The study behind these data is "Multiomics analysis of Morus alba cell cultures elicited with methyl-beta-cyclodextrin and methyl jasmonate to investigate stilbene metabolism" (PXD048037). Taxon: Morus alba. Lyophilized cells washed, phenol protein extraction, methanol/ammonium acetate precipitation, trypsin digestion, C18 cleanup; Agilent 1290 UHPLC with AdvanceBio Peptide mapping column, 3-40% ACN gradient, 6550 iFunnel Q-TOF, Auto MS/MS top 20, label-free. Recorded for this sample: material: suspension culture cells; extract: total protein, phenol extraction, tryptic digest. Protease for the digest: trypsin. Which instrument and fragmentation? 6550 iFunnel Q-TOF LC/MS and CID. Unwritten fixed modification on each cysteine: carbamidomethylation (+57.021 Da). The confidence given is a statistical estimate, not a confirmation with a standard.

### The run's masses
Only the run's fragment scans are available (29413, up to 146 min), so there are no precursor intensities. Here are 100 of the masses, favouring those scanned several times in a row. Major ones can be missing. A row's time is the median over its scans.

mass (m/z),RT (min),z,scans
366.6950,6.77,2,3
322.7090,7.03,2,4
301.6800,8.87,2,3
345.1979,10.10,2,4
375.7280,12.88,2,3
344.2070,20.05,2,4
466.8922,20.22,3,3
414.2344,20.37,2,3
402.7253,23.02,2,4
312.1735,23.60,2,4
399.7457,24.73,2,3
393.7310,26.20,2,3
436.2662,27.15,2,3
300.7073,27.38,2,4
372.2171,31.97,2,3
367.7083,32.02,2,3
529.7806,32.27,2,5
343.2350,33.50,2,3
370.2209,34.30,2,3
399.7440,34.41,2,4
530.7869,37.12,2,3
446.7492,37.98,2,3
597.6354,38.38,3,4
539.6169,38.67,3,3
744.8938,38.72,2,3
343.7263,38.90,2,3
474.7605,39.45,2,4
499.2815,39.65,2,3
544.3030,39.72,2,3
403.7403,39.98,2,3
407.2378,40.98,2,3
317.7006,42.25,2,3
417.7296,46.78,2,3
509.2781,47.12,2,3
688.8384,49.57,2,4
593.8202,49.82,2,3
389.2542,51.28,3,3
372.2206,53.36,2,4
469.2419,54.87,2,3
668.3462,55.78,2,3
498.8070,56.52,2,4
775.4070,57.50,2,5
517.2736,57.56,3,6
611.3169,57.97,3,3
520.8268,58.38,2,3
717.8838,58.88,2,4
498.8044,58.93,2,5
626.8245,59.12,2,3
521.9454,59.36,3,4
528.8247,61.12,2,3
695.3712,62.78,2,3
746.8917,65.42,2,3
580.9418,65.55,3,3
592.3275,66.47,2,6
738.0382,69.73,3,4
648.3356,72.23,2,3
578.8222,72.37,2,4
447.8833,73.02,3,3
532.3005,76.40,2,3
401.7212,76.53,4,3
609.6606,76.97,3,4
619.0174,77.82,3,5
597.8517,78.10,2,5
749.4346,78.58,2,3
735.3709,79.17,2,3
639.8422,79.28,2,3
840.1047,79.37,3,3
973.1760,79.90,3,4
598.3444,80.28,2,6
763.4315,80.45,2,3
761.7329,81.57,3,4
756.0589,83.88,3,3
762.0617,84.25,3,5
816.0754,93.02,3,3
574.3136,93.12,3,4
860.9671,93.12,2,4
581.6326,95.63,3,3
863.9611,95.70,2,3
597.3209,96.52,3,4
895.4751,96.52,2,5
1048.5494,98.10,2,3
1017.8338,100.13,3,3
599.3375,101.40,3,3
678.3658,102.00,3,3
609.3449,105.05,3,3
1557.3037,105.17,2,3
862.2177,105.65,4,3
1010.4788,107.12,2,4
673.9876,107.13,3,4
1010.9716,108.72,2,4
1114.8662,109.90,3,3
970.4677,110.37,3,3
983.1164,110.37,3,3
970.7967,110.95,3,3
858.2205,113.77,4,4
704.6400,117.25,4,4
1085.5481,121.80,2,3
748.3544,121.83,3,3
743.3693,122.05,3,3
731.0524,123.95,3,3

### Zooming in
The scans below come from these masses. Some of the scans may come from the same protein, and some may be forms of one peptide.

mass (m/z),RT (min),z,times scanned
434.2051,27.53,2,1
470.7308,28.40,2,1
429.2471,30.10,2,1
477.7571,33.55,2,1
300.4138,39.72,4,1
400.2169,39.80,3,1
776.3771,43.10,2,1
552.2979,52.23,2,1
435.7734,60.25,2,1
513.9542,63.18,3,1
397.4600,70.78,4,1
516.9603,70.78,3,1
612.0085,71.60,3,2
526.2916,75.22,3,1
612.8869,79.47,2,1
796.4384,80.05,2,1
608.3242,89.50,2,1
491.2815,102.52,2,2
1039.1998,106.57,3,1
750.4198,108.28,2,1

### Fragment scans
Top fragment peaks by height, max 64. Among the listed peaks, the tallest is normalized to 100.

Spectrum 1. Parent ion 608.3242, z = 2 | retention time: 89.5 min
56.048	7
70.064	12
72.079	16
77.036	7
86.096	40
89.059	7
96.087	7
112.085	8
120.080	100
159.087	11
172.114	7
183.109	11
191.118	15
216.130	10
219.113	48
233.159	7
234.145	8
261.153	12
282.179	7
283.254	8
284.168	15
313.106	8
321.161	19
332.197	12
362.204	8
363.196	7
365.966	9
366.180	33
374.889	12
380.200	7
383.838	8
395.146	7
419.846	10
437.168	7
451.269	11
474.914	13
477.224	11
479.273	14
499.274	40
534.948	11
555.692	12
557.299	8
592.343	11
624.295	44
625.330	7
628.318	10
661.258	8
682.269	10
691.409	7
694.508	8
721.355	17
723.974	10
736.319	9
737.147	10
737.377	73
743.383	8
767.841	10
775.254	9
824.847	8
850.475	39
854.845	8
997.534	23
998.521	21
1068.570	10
Candidates: unassigned

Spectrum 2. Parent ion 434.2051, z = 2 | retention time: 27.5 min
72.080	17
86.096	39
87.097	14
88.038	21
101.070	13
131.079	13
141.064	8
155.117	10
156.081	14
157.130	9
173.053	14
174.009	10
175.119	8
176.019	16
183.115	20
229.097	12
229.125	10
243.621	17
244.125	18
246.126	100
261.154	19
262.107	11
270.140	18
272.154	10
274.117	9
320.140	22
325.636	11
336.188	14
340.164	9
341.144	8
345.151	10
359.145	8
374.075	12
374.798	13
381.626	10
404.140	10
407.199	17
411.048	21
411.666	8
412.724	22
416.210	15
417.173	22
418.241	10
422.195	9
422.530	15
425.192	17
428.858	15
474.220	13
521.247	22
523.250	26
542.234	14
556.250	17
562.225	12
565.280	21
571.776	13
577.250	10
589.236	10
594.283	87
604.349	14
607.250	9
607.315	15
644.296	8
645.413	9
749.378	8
Candidates: {"CLAFDNK": "70%"}
From: Ribulose bisphosphate carboxylase small subunit, chloroplastic (RBCS, W9R3P1, Morus notabilis), if the peptide is right
Fragment matches: [(261.154, "y2+"), (523.250, "y4+"), (594.283, "y5+"), (274.117, "b2+"), (345.151, "b3+"), (607.250, "b5+"), (244.125, "y2-NH3+"), (577.250, "y5-NH3+"), (474.220, "b4-H2O+"), (589.236, "b5-H2O+"), (246.126, "a2+"), (425.192, "p-H2O++"), (86.096, "immonium L/I"), (88.038, "immonium D")]

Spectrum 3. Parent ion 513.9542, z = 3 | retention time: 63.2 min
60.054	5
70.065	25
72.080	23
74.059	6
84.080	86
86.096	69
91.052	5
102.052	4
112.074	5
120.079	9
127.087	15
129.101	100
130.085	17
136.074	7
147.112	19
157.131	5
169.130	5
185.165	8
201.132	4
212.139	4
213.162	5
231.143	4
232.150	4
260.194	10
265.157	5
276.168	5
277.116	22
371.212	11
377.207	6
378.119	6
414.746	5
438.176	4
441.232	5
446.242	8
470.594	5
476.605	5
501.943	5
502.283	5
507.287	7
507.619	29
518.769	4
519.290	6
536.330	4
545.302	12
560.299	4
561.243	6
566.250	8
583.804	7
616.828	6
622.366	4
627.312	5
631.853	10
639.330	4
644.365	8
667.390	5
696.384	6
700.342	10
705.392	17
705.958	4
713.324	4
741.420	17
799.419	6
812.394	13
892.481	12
Candidates: {"VLTDVGDVPVQEIR": "90%"}
From: arginase (L484_025588, W9RJ66, Morus notabilis)
Fragment matches: [(545.302, "y4+"), (644.365, "y5+"), (741.420, "y6+"), (371.212, "y6++"), (213.162, "b2+"), (700.342, "b7+"), (799.419, "b8+"), (185.165, "a2+"), (70.065, "immonium P"), (72.080, "immonium V"), (74.059, "immonium T"), (86.096, "immonium L/I")]

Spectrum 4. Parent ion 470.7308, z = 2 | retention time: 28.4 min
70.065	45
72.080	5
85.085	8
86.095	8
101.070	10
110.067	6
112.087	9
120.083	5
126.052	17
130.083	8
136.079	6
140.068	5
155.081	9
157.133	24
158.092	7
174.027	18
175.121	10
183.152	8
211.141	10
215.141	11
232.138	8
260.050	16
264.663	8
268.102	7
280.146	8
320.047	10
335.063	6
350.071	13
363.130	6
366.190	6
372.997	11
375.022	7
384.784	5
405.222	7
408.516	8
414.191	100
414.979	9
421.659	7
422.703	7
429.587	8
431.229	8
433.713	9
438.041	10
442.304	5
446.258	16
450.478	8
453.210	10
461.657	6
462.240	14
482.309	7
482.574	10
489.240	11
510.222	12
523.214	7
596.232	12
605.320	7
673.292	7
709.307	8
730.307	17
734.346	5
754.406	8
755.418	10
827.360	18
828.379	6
Candidates: {"IPGYYDGR": "99%"}
From: Ribulose bisphosphate carboxylase small subunit, chloroplastic (RBCS, W9R3P1, Morus notabilis)
Fragment matches: [(175.121, "y1+"), (232.138, "y2+"), (510.222, "y4+"), (673.292, "y5+"), (730.307, "y6+"), (827.360, "y7+"), (414.191, "y7++"), (211.141, "b2+"), (431.229, "b4+"), (709.307, "b6+"), (158.092, "y1-NH3+"), (183.152, "a2+"), (596.232, "int PGYYD"), (70.065, "immonium P"), (86.095, "immonium L/I"), (112.087, "immonium R-NH3")]

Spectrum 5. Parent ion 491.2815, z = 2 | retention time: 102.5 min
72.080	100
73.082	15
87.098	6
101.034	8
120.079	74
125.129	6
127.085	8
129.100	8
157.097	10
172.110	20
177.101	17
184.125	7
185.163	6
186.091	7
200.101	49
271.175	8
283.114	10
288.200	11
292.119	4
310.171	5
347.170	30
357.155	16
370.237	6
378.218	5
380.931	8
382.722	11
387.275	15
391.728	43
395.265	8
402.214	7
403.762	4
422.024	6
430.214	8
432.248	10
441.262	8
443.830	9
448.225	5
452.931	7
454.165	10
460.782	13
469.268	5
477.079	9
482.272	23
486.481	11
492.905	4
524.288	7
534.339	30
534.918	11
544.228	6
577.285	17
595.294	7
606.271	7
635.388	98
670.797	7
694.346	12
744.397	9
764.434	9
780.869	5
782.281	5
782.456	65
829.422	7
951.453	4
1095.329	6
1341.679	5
Candidates: {"(+43.01)-GVFTFVLR": "90%"}
From: 60S acidic ribosomal protein P3-2 (L484_009210, W9SDZ4, Morus notabilis)
Fragment matches: [(288.200, "y2+"), (387.275, "y3+"), (534.339, "y4+"), (635.388, "y5+"), (782.456, "y6+"), (391.728, "y6++"), (441.262, "y7++"), (101.034, "b1+"), (200.101, "b2+"), (347.170, "b3+"), (448.225, "b4+"), (595.294, "b5+"), (694.346, "b6+"), (271.175, "y2-NH3+"), (370.237, "y3-NH3+"), (764.434, "y6-H2O+"), (382.722, "y6-H2O++"), (430.214, "b4-H2O+"), (577.285, "b5-H2O+"), (172.110, "a2+"), (482.272, "p-H2O++"), (72.080, "immonium V"), (120.079, "immonium F"), (73.082, "immonium V isotope")]

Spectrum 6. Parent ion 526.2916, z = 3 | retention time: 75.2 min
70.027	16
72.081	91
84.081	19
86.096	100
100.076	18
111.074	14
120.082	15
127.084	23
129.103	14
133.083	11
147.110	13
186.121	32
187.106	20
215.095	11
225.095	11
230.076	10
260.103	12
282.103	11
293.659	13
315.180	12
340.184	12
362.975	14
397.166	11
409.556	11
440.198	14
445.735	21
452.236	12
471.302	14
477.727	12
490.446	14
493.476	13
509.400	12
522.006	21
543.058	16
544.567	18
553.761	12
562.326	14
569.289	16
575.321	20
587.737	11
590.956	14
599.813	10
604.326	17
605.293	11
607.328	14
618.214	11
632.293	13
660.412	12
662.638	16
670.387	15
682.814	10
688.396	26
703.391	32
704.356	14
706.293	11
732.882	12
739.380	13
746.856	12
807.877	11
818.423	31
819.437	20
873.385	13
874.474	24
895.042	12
Candidates: {"KGELFLADVS(+27.99)TQLK": "25%", "KGELFLADVST(+27.99)QLK": "10%"}
From: Mitochondrial outer membrane protein porin of 36 kDa (L484_021090, W9R9M3, Morus notabilis), if the peptide is right
Fragment matches (top candidate): [(147.110, "y1+"), (604.326, "y5+"), (703.391, "y6+"), (818.423, "y7+"), (186.121, "b2+"), (575.321, "b5+"), (688.396, "b6+"), (874.474, "b8+"), (129.103, "y1-H2O+"), (293.659, "y5-H2O++"), (670.387, "b6-H2O+"), (72.081, "immonium V"), (84.081, "immonium K-NH3"), (86.096, "immonium L/I"), (120.082, "immonium F")]

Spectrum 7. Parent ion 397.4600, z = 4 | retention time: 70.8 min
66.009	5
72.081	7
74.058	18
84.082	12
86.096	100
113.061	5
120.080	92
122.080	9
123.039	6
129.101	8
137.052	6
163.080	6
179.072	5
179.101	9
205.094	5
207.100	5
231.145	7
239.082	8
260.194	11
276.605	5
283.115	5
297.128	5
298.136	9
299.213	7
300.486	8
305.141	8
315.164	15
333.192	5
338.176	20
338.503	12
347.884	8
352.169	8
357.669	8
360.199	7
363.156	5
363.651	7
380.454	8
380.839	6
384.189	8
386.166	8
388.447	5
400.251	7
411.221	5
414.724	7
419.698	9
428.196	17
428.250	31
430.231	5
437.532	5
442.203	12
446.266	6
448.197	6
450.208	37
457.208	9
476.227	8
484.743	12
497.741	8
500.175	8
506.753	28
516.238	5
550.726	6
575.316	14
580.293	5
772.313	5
Candidates: {"KGELFLADVSTQLK with a potassium ion in place of a proton (+37.956 Da) (unlocalised)": "35%"}
From: Mitochondrial outer membrane protein porin of 36 kDa (L484_021090, W9R9M3, Morus notabilis), if the peptide is right
Fragment matches: [(74.058, "y1++"), (260.194, "y2+"), (450.208, "y8++"), (506.753, "y9++"), (580.293, "y10++"), (315.164, "b3+"), (428.250, "b4+"), (575.316, "b5+"), (129.101, "y1-H2O+"), (298.136, "b3-NH3+"), (411.221, "b4-NH3+"), (448.197, "b8-NH3++"), (497.741, "b9-NH3++"), (400.251, "a4+"), (72.081, "immonium V"), (86.096, "immonium L/I"), (120.080, "immonium F")]

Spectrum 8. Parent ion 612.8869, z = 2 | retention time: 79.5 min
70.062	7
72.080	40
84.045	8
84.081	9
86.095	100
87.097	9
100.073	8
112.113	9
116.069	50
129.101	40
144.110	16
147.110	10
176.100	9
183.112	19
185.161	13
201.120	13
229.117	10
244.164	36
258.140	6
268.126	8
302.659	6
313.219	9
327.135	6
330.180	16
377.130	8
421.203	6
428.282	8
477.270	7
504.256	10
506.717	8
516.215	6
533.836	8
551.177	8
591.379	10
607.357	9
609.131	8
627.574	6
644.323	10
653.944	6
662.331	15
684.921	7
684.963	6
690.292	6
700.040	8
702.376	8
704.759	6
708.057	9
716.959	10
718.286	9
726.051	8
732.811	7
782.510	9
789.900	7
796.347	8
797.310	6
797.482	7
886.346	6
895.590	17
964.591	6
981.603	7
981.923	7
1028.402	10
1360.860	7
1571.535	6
Candidates: {"SAK(+43.01)IGLALALKP": "35%"}
From: Mitochondrial outer membrane protein porin of 36 kDa (L484_021090, W9R9M3, Morus notabilis), if the peptide is right
Fragment matches: [(116.069, "y1+"), (244.164, "y2+"), (428.282, "y4+"), (782.510, "y8+"), (895.590, "y9+"), (330.180, "b3+"), (797.482, "b8+"), (981.603, "b10+"), (964.591, "b10-NH3+"), (313.219, "int ALK"), (70.062, "immonium P"), (84.081, "immonium K-NH3"), (86.095, "immonium L/I"), (87.097, "immonium L/I isotope")]

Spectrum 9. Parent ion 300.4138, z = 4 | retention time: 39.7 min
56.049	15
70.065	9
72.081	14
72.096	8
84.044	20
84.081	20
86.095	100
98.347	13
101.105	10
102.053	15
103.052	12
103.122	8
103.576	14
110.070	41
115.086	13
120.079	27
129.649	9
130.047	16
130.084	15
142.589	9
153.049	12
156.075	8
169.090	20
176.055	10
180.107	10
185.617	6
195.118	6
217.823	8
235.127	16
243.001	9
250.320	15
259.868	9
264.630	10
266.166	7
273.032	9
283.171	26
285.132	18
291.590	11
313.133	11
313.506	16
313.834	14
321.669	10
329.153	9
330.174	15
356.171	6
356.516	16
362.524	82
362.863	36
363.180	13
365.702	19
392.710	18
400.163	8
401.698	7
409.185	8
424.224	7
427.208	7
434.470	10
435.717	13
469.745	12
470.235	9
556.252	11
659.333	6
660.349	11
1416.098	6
Candidates: {"LFHAAEFVHK": "85%"}
From: C2H2-type domain-containing protein (L484_022506, W9QUS4, Morus notabilis)
Fragment matches: [(142.589, "y2++"), (330.174, "y5++"), (365.702, "y6++"), (469.745, "y8++"), (313.506, "y8+++"), (362.524, "y9+++"), (235.127, "b4++"), (130.084, "y1-NH3+"), (321.669, "y5-NH3++"), (392.710, "y7-NH3++"), (285.132, "int FH"), (356.171, "int FHA"), (409.185, "int HAAE"), (427.208, "int FHAA"), (72.081, "immonium V"), (84.044, "immonium E-H2O"), (84.081, "immonium K-NH3"), (86.095, "immonium L/I"), (102.053, "immonium E"), (110.070, "immonium H"), (120.079, "immonium F")]

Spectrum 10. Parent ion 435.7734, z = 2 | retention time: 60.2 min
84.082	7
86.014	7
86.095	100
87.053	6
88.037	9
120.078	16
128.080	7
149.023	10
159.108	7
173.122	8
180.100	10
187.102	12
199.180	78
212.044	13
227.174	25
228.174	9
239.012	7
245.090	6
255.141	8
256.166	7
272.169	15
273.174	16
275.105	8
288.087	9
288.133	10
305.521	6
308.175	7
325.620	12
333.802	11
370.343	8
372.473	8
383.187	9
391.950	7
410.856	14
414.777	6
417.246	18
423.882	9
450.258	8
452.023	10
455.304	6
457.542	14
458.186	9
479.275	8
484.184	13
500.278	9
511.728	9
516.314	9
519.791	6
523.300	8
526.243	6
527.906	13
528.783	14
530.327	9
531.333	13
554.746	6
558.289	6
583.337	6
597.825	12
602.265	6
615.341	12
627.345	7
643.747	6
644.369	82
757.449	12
Candidates: {"ILNLELR": "40%", "LLNIEIR": "40%"}
From: AT-rich interactive domain-containing protein 4 (L484_018001, W9R275, Morus notabilis)
Fragment matches (top candidate): [(417.246, "y3+"), (530.327, "y4+"), (644.369, "y5+"), (757.449, "y6+"), (227.174, "b2+"), (583.337, "b5+"), (627.345, "y5-NH3+"), (199.180, "a2+"), (86.095, "immonium L/I")]

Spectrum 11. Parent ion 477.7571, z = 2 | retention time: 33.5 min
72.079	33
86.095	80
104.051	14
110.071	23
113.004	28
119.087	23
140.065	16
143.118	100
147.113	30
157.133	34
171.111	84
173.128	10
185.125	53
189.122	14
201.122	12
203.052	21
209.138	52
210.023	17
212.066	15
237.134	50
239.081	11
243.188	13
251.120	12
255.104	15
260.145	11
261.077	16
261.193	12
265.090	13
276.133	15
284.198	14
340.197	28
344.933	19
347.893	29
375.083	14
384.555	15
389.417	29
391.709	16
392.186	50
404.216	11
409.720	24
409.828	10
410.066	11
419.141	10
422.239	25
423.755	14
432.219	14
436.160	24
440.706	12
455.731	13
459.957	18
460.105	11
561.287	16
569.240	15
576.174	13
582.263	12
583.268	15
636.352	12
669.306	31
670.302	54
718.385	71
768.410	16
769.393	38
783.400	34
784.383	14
Candidates: not identified

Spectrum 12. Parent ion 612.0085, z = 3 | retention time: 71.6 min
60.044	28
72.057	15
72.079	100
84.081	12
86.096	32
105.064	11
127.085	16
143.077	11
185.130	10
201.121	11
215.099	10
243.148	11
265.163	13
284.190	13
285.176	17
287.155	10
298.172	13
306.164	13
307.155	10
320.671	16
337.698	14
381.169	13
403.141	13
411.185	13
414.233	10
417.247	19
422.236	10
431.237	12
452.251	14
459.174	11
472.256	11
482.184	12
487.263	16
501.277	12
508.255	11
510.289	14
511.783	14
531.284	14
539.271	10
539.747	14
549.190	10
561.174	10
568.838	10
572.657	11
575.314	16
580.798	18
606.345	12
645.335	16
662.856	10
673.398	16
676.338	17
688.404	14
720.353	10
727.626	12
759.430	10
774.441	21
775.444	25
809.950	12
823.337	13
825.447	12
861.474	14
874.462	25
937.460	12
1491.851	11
Candidates: {"KGELFLADVSTQLKNK(+43.01)": "60%", "KGELFLADVSTQLK(+43.01)NK": "30%"}
From: Mitochondrial outer membrane protein porin of 36 kDa (L484_021090, W9R9M3, Morus notabilis)
Fragment matches (top candidate): [(673.398, "y5+"), (774.441, "y6+"), (861.474, "y7+"), (431.237, "y7++"), (575.314, "b5+"), (688.404, "b6+"), (759.430, "b7+"), (874.462, "b8+"), (487.263, "b9++"), (645.335, "b12++"), (422.236, "y7-H2O++"), (472.256, "y8-NH3++"), (60.044, "immonium S"), (72.079, "immonium V"), (84.081, "immonium K-NH3"), (86.096, "immonium L/I")]

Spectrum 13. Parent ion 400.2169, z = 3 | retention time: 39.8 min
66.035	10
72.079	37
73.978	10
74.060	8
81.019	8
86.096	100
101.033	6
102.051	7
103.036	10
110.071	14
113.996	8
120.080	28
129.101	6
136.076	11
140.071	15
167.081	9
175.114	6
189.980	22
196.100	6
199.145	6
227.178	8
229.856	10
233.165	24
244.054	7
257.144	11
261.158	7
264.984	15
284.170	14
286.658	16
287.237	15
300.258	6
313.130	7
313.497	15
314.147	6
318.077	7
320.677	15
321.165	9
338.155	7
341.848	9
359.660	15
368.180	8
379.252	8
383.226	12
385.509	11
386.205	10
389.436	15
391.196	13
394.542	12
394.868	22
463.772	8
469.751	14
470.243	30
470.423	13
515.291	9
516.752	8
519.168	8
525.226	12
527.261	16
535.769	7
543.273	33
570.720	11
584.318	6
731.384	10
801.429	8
Candidates: {"LFHAAEFVHK": "95%"}
From: C2H2-type domain-containing protein (L484_022506, W9QUS4, Morus notabilis)
Fragment matches: [(74.060, "y1++"), (284.170, "y2+"), (801.429, "y7+"), (469.751, "y8++"), (313.497, "y8+++"), (543.273, "y9++"), (261.158, "b2+"), (129.101, "y1-H2O+"), (257.144, "y4-NH3++"), (233.165, "a2+"), (394.542, "p-NH3+++"), (72.079, "immonium V"), (86.096, "immonium L/I"), (110.071, "immonium H"), (120.080, "immonium F")]

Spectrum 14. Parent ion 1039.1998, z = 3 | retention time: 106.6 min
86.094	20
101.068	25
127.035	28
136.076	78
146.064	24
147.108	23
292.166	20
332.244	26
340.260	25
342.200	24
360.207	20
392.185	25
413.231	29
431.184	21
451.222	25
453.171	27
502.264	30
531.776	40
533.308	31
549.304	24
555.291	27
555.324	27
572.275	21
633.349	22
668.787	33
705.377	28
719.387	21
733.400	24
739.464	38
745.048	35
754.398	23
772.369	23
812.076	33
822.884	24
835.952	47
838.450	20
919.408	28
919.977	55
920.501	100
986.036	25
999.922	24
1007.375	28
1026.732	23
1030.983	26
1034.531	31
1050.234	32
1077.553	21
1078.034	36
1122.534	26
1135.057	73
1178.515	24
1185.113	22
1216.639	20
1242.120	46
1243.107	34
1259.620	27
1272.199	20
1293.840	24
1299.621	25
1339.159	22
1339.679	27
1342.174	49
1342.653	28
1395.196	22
Candidates: {"GVYISIDVDSLDPAFAPGVSHIEPGGLSFR": "60%"}
From: arginase (L484_025588, W9RJ66, Morus notabilis), if the peptide is right
Fragment matches: [(733.400, "y7+"), (835.952, "y16++"), (919.977, "y18++"), (1077.553, "y21++"), (1135.057, "y22++"), (1242.120, "y24++"), (1342.174, "y26++"), (633.349, "b6+"), (502.264, "b5-H2O+"), (1259.620, "b12-H2O+"), (292.166, "a3+"), (86.094, "immonium L/I"), (136.076, "immonium Y")]

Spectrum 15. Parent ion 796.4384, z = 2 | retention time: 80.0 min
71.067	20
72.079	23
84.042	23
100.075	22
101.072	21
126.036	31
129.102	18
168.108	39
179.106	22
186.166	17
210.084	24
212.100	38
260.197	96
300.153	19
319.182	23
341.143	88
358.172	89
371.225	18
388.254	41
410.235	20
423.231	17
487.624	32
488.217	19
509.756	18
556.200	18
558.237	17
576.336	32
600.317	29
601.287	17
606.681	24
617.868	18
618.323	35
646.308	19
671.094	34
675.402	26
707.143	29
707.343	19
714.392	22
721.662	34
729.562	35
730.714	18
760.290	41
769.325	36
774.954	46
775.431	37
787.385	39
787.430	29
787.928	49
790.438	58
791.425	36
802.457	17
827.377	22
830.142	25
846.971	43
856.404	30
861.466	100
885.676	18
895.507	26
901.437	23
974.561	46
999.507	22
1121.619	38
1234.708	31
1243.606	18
Candidates: {"K(+43.01)GELFLADVSTQLK": "85%"}
From: Mitochondrial outer membrane protein porin of 36 kDa (L484_021090, W9R9M3, Morus notabilis)
Fragment matches: [(260.197, "y2+"), (388.254, "y3+"), (576.336, "y5+"), (675.402, "y6+"), (790.438, "y7+"), (861.466, "y8+"), (974.561, "y9+"), (1121.619, "y10+"), (1234.708, "y11+"), (617.868, "y11++"), (358.172, "b3+"), (618.323, "b5+"), (802.457, "b7+"), (129.102, "y1-H2O+"), (371.225, "y3-NH3+"), (212.100, "b2-NH3+"), (341.143, "b3-NH3+"), (600.317, "b5-H2O+"), (601.287, "b5-NH3+"), (714.392, "b6-NH3+"), (999.507, "b9-NH3+"), (787.430, "p-H2O++"), (787.928, "p-NH3++"), (300.153, "int GEL"), (72.079, "immonium V"), (101.072, "immonium Q")]

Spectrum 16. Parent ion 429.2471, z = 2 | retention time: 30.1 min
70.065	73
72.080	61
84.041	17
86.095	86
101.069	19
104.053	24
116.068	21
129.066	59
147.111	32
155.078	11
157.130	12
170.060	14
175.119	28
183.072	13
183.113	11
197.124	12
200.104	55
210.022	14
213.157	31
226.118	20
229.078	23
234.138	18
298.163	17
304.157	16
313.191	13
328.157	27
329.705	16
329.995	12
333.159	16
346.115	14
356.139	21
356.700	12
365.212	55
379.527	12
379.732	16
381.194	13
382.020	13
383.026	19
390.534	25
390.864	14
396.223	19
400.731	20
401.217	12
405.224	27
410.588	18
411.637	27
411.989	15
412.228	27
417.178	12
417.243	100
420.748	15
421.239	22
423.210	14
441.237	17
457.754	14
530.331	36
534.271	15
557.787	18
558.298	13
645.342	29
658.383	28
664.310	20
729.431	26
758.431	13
Candidates: {"GAAQILER": "99%"}
From: Vacuolar-sorting receptor 1 (L484_013979, W9RG58, Morus notabilis)
Fragment matches: [(175.119, "y1+"), (304.157, "y2+"), (417.243, "y3+"), (530.331, "y4+"), (658.383, "y5+"), (729.431, "y6+"), (365.212, "y6++"), (400.731, "y7++"), (129.066, "b2+"), (200.104, "b3+"), (328.157, "b4+"), (441.237, "b5+"), (356.700, "y6-NH3++"), (101.069, "a2+"), (86.095, "immonium L/I")]

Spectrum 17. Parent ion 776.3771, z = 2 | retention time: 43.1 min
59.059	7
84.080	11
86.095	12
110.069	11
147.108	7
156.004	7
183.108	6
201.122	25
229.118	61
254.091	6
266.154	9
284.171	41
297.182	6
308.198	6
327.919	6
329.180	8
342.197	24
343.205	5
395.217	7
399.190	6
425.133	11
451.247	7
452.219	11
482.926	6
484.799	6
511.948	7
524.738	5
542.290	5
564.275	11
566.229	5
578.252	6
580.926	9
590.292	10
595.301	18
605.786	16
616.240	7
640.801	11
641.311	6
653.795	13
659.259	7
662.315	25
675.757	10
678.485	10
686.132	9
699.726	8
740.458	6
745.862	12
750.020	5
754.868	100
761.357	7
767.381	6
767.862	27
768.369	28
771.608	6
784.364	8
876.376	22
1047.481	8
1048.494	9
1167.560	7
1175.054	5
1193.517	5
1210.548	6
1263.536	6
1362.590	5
Candidates: {"DLLYK(+43.01)DYQADHK": "90%"}
From: Mitochondrial outer membrane protein porin of 36 kDa (L484_021090, W9R9M3, Morus notabilis)
Fragment matches: [(284.171, "y2+"), (761.357, "y6+"), (876.376, "y7+"), (1047.481, "y8+"), (1210.548, "y9+"), (605.786, "y9++"), (662.315, "y10++"), (229.118, "b2+"), (342.197, "b3+"), (452.219, "y4-H2O+"), (1193.517, "y9-NH3+"), (653.795, "y10-NH3++"), (201.122, "a2+"), (767.381, "p-H2O++"), (767.862, "p-NH3++"), (578.252, "int K(+43.01)DYQ"), (84.080, "immonium K-NH3"), (86.095, "immonium L/I"), (110.069, "immonium H"), (768.369, "p-NH3++ isotope"), (1048.494, "y8+ isotope")]

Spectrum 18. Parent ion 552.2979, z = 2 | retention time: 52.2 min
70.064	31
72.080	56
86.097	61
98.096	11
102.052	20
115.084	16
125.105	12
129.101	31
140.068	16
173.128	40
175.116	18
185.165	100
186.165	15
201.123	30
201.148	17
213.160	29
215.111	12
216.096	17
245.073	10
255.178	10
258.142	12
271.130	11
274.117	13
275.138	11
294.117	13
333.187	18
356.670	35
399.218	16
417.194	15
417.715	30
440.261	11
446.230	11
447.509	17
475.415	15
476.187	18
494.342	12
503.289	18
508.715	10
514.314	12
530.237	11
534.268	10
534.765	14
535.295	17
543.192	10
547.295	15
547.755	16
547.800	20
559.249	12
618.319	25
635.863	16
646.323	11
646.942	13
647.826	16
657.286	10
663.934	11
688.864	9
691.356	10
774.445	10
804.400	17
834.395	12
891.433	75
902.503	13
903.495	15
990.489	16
Candidates: {"LVSWDAVSAR": "99%"}
From: superoxide dismutase (A0A6G8IS20, Morus alba)
Fragment matches: [(175.116, "y1+"), (333.187, "y3+"), (503.289, "y5+"), (618.319, "y6+"), (804.400, "y7+"), (891.433, "y8+"), (990.489, "y9+"), (213.160, "b2+"), (185.165, "a2+"), (258.142, "int AVS"), (72.080, "immonium V"), (86.097, "immonium L/I")]

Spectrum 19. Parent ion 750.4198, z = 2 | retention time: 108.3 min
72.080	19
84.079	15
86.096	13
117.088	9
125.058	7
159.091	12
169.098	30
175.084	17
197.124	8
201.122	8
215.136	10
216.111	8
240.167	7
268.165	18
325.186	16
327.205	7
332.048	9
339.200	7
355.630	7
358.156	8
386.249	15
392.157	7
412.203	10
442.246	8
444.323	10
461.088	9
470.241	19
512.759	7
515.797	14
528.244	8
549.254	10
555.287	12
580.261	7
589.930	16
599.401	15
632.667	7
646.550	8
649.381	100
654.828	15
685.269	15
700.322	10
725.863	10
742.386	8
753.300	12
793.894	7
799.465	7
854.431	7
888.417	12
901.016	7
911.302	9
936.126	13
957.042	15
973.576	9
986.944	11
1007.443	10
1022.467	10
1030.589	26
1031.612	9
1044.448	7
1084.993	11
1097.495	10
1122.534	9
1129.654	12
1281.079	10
Candidates: {"MAPAVGMVLADLALK": "90%"}
From: Putative sarcosine oxidase (L484_019852, W9S9T8, Morus notabilis)
Fragment matches: [(444.323, "y4+"), (973.576, "y9+"), (1030.589, "y10+"), (515.797, "y10++"), (1129.654, "y11+"), (649.381, "y13++"), (470.241, "b5+"), (442.246, "a5+"), (268.165, "int PAV"), (325.186, "int PAVG"), (339.200, "int APAV"), (72.080, "immonium V"), (84.079, "immonium K-NH3"), (86.096, "immonium L/I")]

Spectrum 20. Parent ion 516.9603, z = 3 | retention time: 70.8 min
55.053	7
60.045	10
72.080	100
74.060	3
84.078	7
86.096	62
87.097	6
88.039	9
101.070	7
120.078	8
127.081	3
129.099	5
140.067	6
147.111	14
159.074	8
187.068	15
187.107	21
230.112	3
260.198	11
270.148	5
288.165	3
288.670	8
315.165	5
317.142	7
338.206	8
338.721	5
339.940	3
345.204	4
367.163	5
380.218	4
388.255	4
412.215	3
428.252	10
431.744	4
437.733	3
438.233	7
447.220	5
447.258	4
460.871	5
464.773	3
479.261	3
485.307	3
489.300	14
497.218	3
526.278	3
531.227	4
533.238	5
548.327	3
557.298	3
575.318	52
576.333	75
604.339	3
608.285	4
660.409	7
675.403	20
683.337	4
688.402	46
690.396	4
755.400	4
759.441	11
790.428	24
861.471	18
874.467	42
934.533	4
Relative to scan 15, the neutral mass is about 43.00 Da lighter. Shared peaks include that scan's y2+, y3+, y5+, y6+, y7+ and y8+. Moved by the same mass: that scan's b3+ to 315.165, b5+ to 575.318, b7+ to 759.441.
Candidates: {"KGELFLADVSTQLK": "99%"}
From: Mitochondrial outer membrane protein porin of 36 kDa (L484_021090, W9R9M3, Morus notabilis)
Fragment matches: [(147.111, "y1+"), (74.060, "y1++"), (260.198, "y2+"), (388.255, "y3+"), (489.300, "y4+"), (576.333, "y5+"), (288.670, "y5++"), (675.403, "y6+"), (338.206, "y6++"), (790.428, "y7+"), (861.471, "y8+"), (315.165, "b3+"), (428.252, "b4+"), (575.318, "b5+"), (288.165, "b5++"), (688.402, "b6+"), (759.441, "b7+"), (380.218, "b7++"), (874.467, "b8+"), (437.733, "b8++"), (479.261, "y9-NH3++"), (557.298, "b5-H2O+"), (660.409, "a6+"), (187.107, "int VS"), (230.112, "int TQ"), (317.142, "int STQ"), (447.220, "int GELF"), (60.045, "immonium S"), (72.080, "immonium V"), (86.096, "immonium L/I"), (88.039, "immonium D"), (101.070, "immonium Q")]

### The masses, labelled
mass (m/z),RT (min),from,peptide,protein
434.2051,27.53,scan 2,CLAFDNK (uncertain),"RBCS, if the peptide is right"
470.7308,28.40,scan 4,IPGYYDGR,RBCS
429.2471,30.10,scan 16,GAAQILER,Vacuolar-sorting receptor 1 (W9RG58)
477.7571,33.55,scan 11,not assigned,-
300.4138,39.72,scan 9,LFHAAEFVHK,C2H2-type domain-containing protein (W9QUS4)
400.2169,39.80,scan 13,LFHAAEFVHK,C2H2-type domain-containing protein (W9QUS4)
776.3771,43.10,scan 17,DLLYK(+43.01)DYQADHK,Mitochondrial outer membrane protein porin of 36 kDa (W9R9M3)
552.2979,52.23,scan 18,LVSWDAVSAR,superoxide dismutase (A0A6G8IS20)
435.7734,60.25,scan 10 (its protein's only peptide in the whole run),ILNLELR (I or L uncertain),AT-rich interactive domain-containing protein 4 (W9R275) (rests on one peptide)
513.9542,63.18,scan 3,VLTDVGDVPVQEIR,arginase (W9RJ66)
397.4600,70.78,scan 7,"KGELFLADVSTQLK plus a potassium ion in place of a proton (+37.956 Da), site not determined (only a guess)","Mitochondrial outer membrane protein porin of 36 kDa (W9R9M3), if the peptide is right"
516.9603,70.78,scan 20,KGELFLADVSTQLK,Mitochondrial outer membrane protein porin of 36 kDa (W9R9M3)
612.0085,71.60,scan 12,KGELFLADVSTQLKNK(+43.01) (site uncertain),Mitochondrial outer membrane protein porin of 36 kDa (W9R9M3)
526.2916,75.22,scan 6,KGELFLADVS(+27.99)TQLK (only a guess),"Mitochondrial outer membrane protein porin of 36 kDa (W9R9M3), if the peptide is right"
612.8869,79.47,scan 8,SAK(+43.01)IGLALALKP (only a guess),"Mitochondrial outer membrane protein porin of 36 kDa (W9R9M3), if the peptide is right"
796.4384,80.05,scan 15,K(+43.01)GELFLADVSTQLK,Mitochondrial outer membrane protein porin of 36 kDa (W9R9M3)
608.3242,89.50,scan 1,not assigned,-
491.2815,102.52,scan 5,(+43.01)-GVFTFVLR,60S acidic ribosomal protein P3-2 (W9SDZ4)
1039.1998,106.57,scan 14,GVYISIDVDSLDPAFAPGVSHIEPGGLSFR (uncertain),"arginase (W9RJ66), if the peptide is right"
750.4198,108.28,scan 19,MAPAVGMVLADLALK,Putative sarcosine oxidase (W9S9T8)

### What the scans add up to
- Scans 12, 15, 17 and 20: 3 peptides of Mitochondrial outer membrane protein porin of 36 kDa (L484_021090, W9R9M3, Morus notabilis). These scans cover residues 17-28 and 48-63 of its 276 residues. Scans 6, 7 and 8 may belong here too.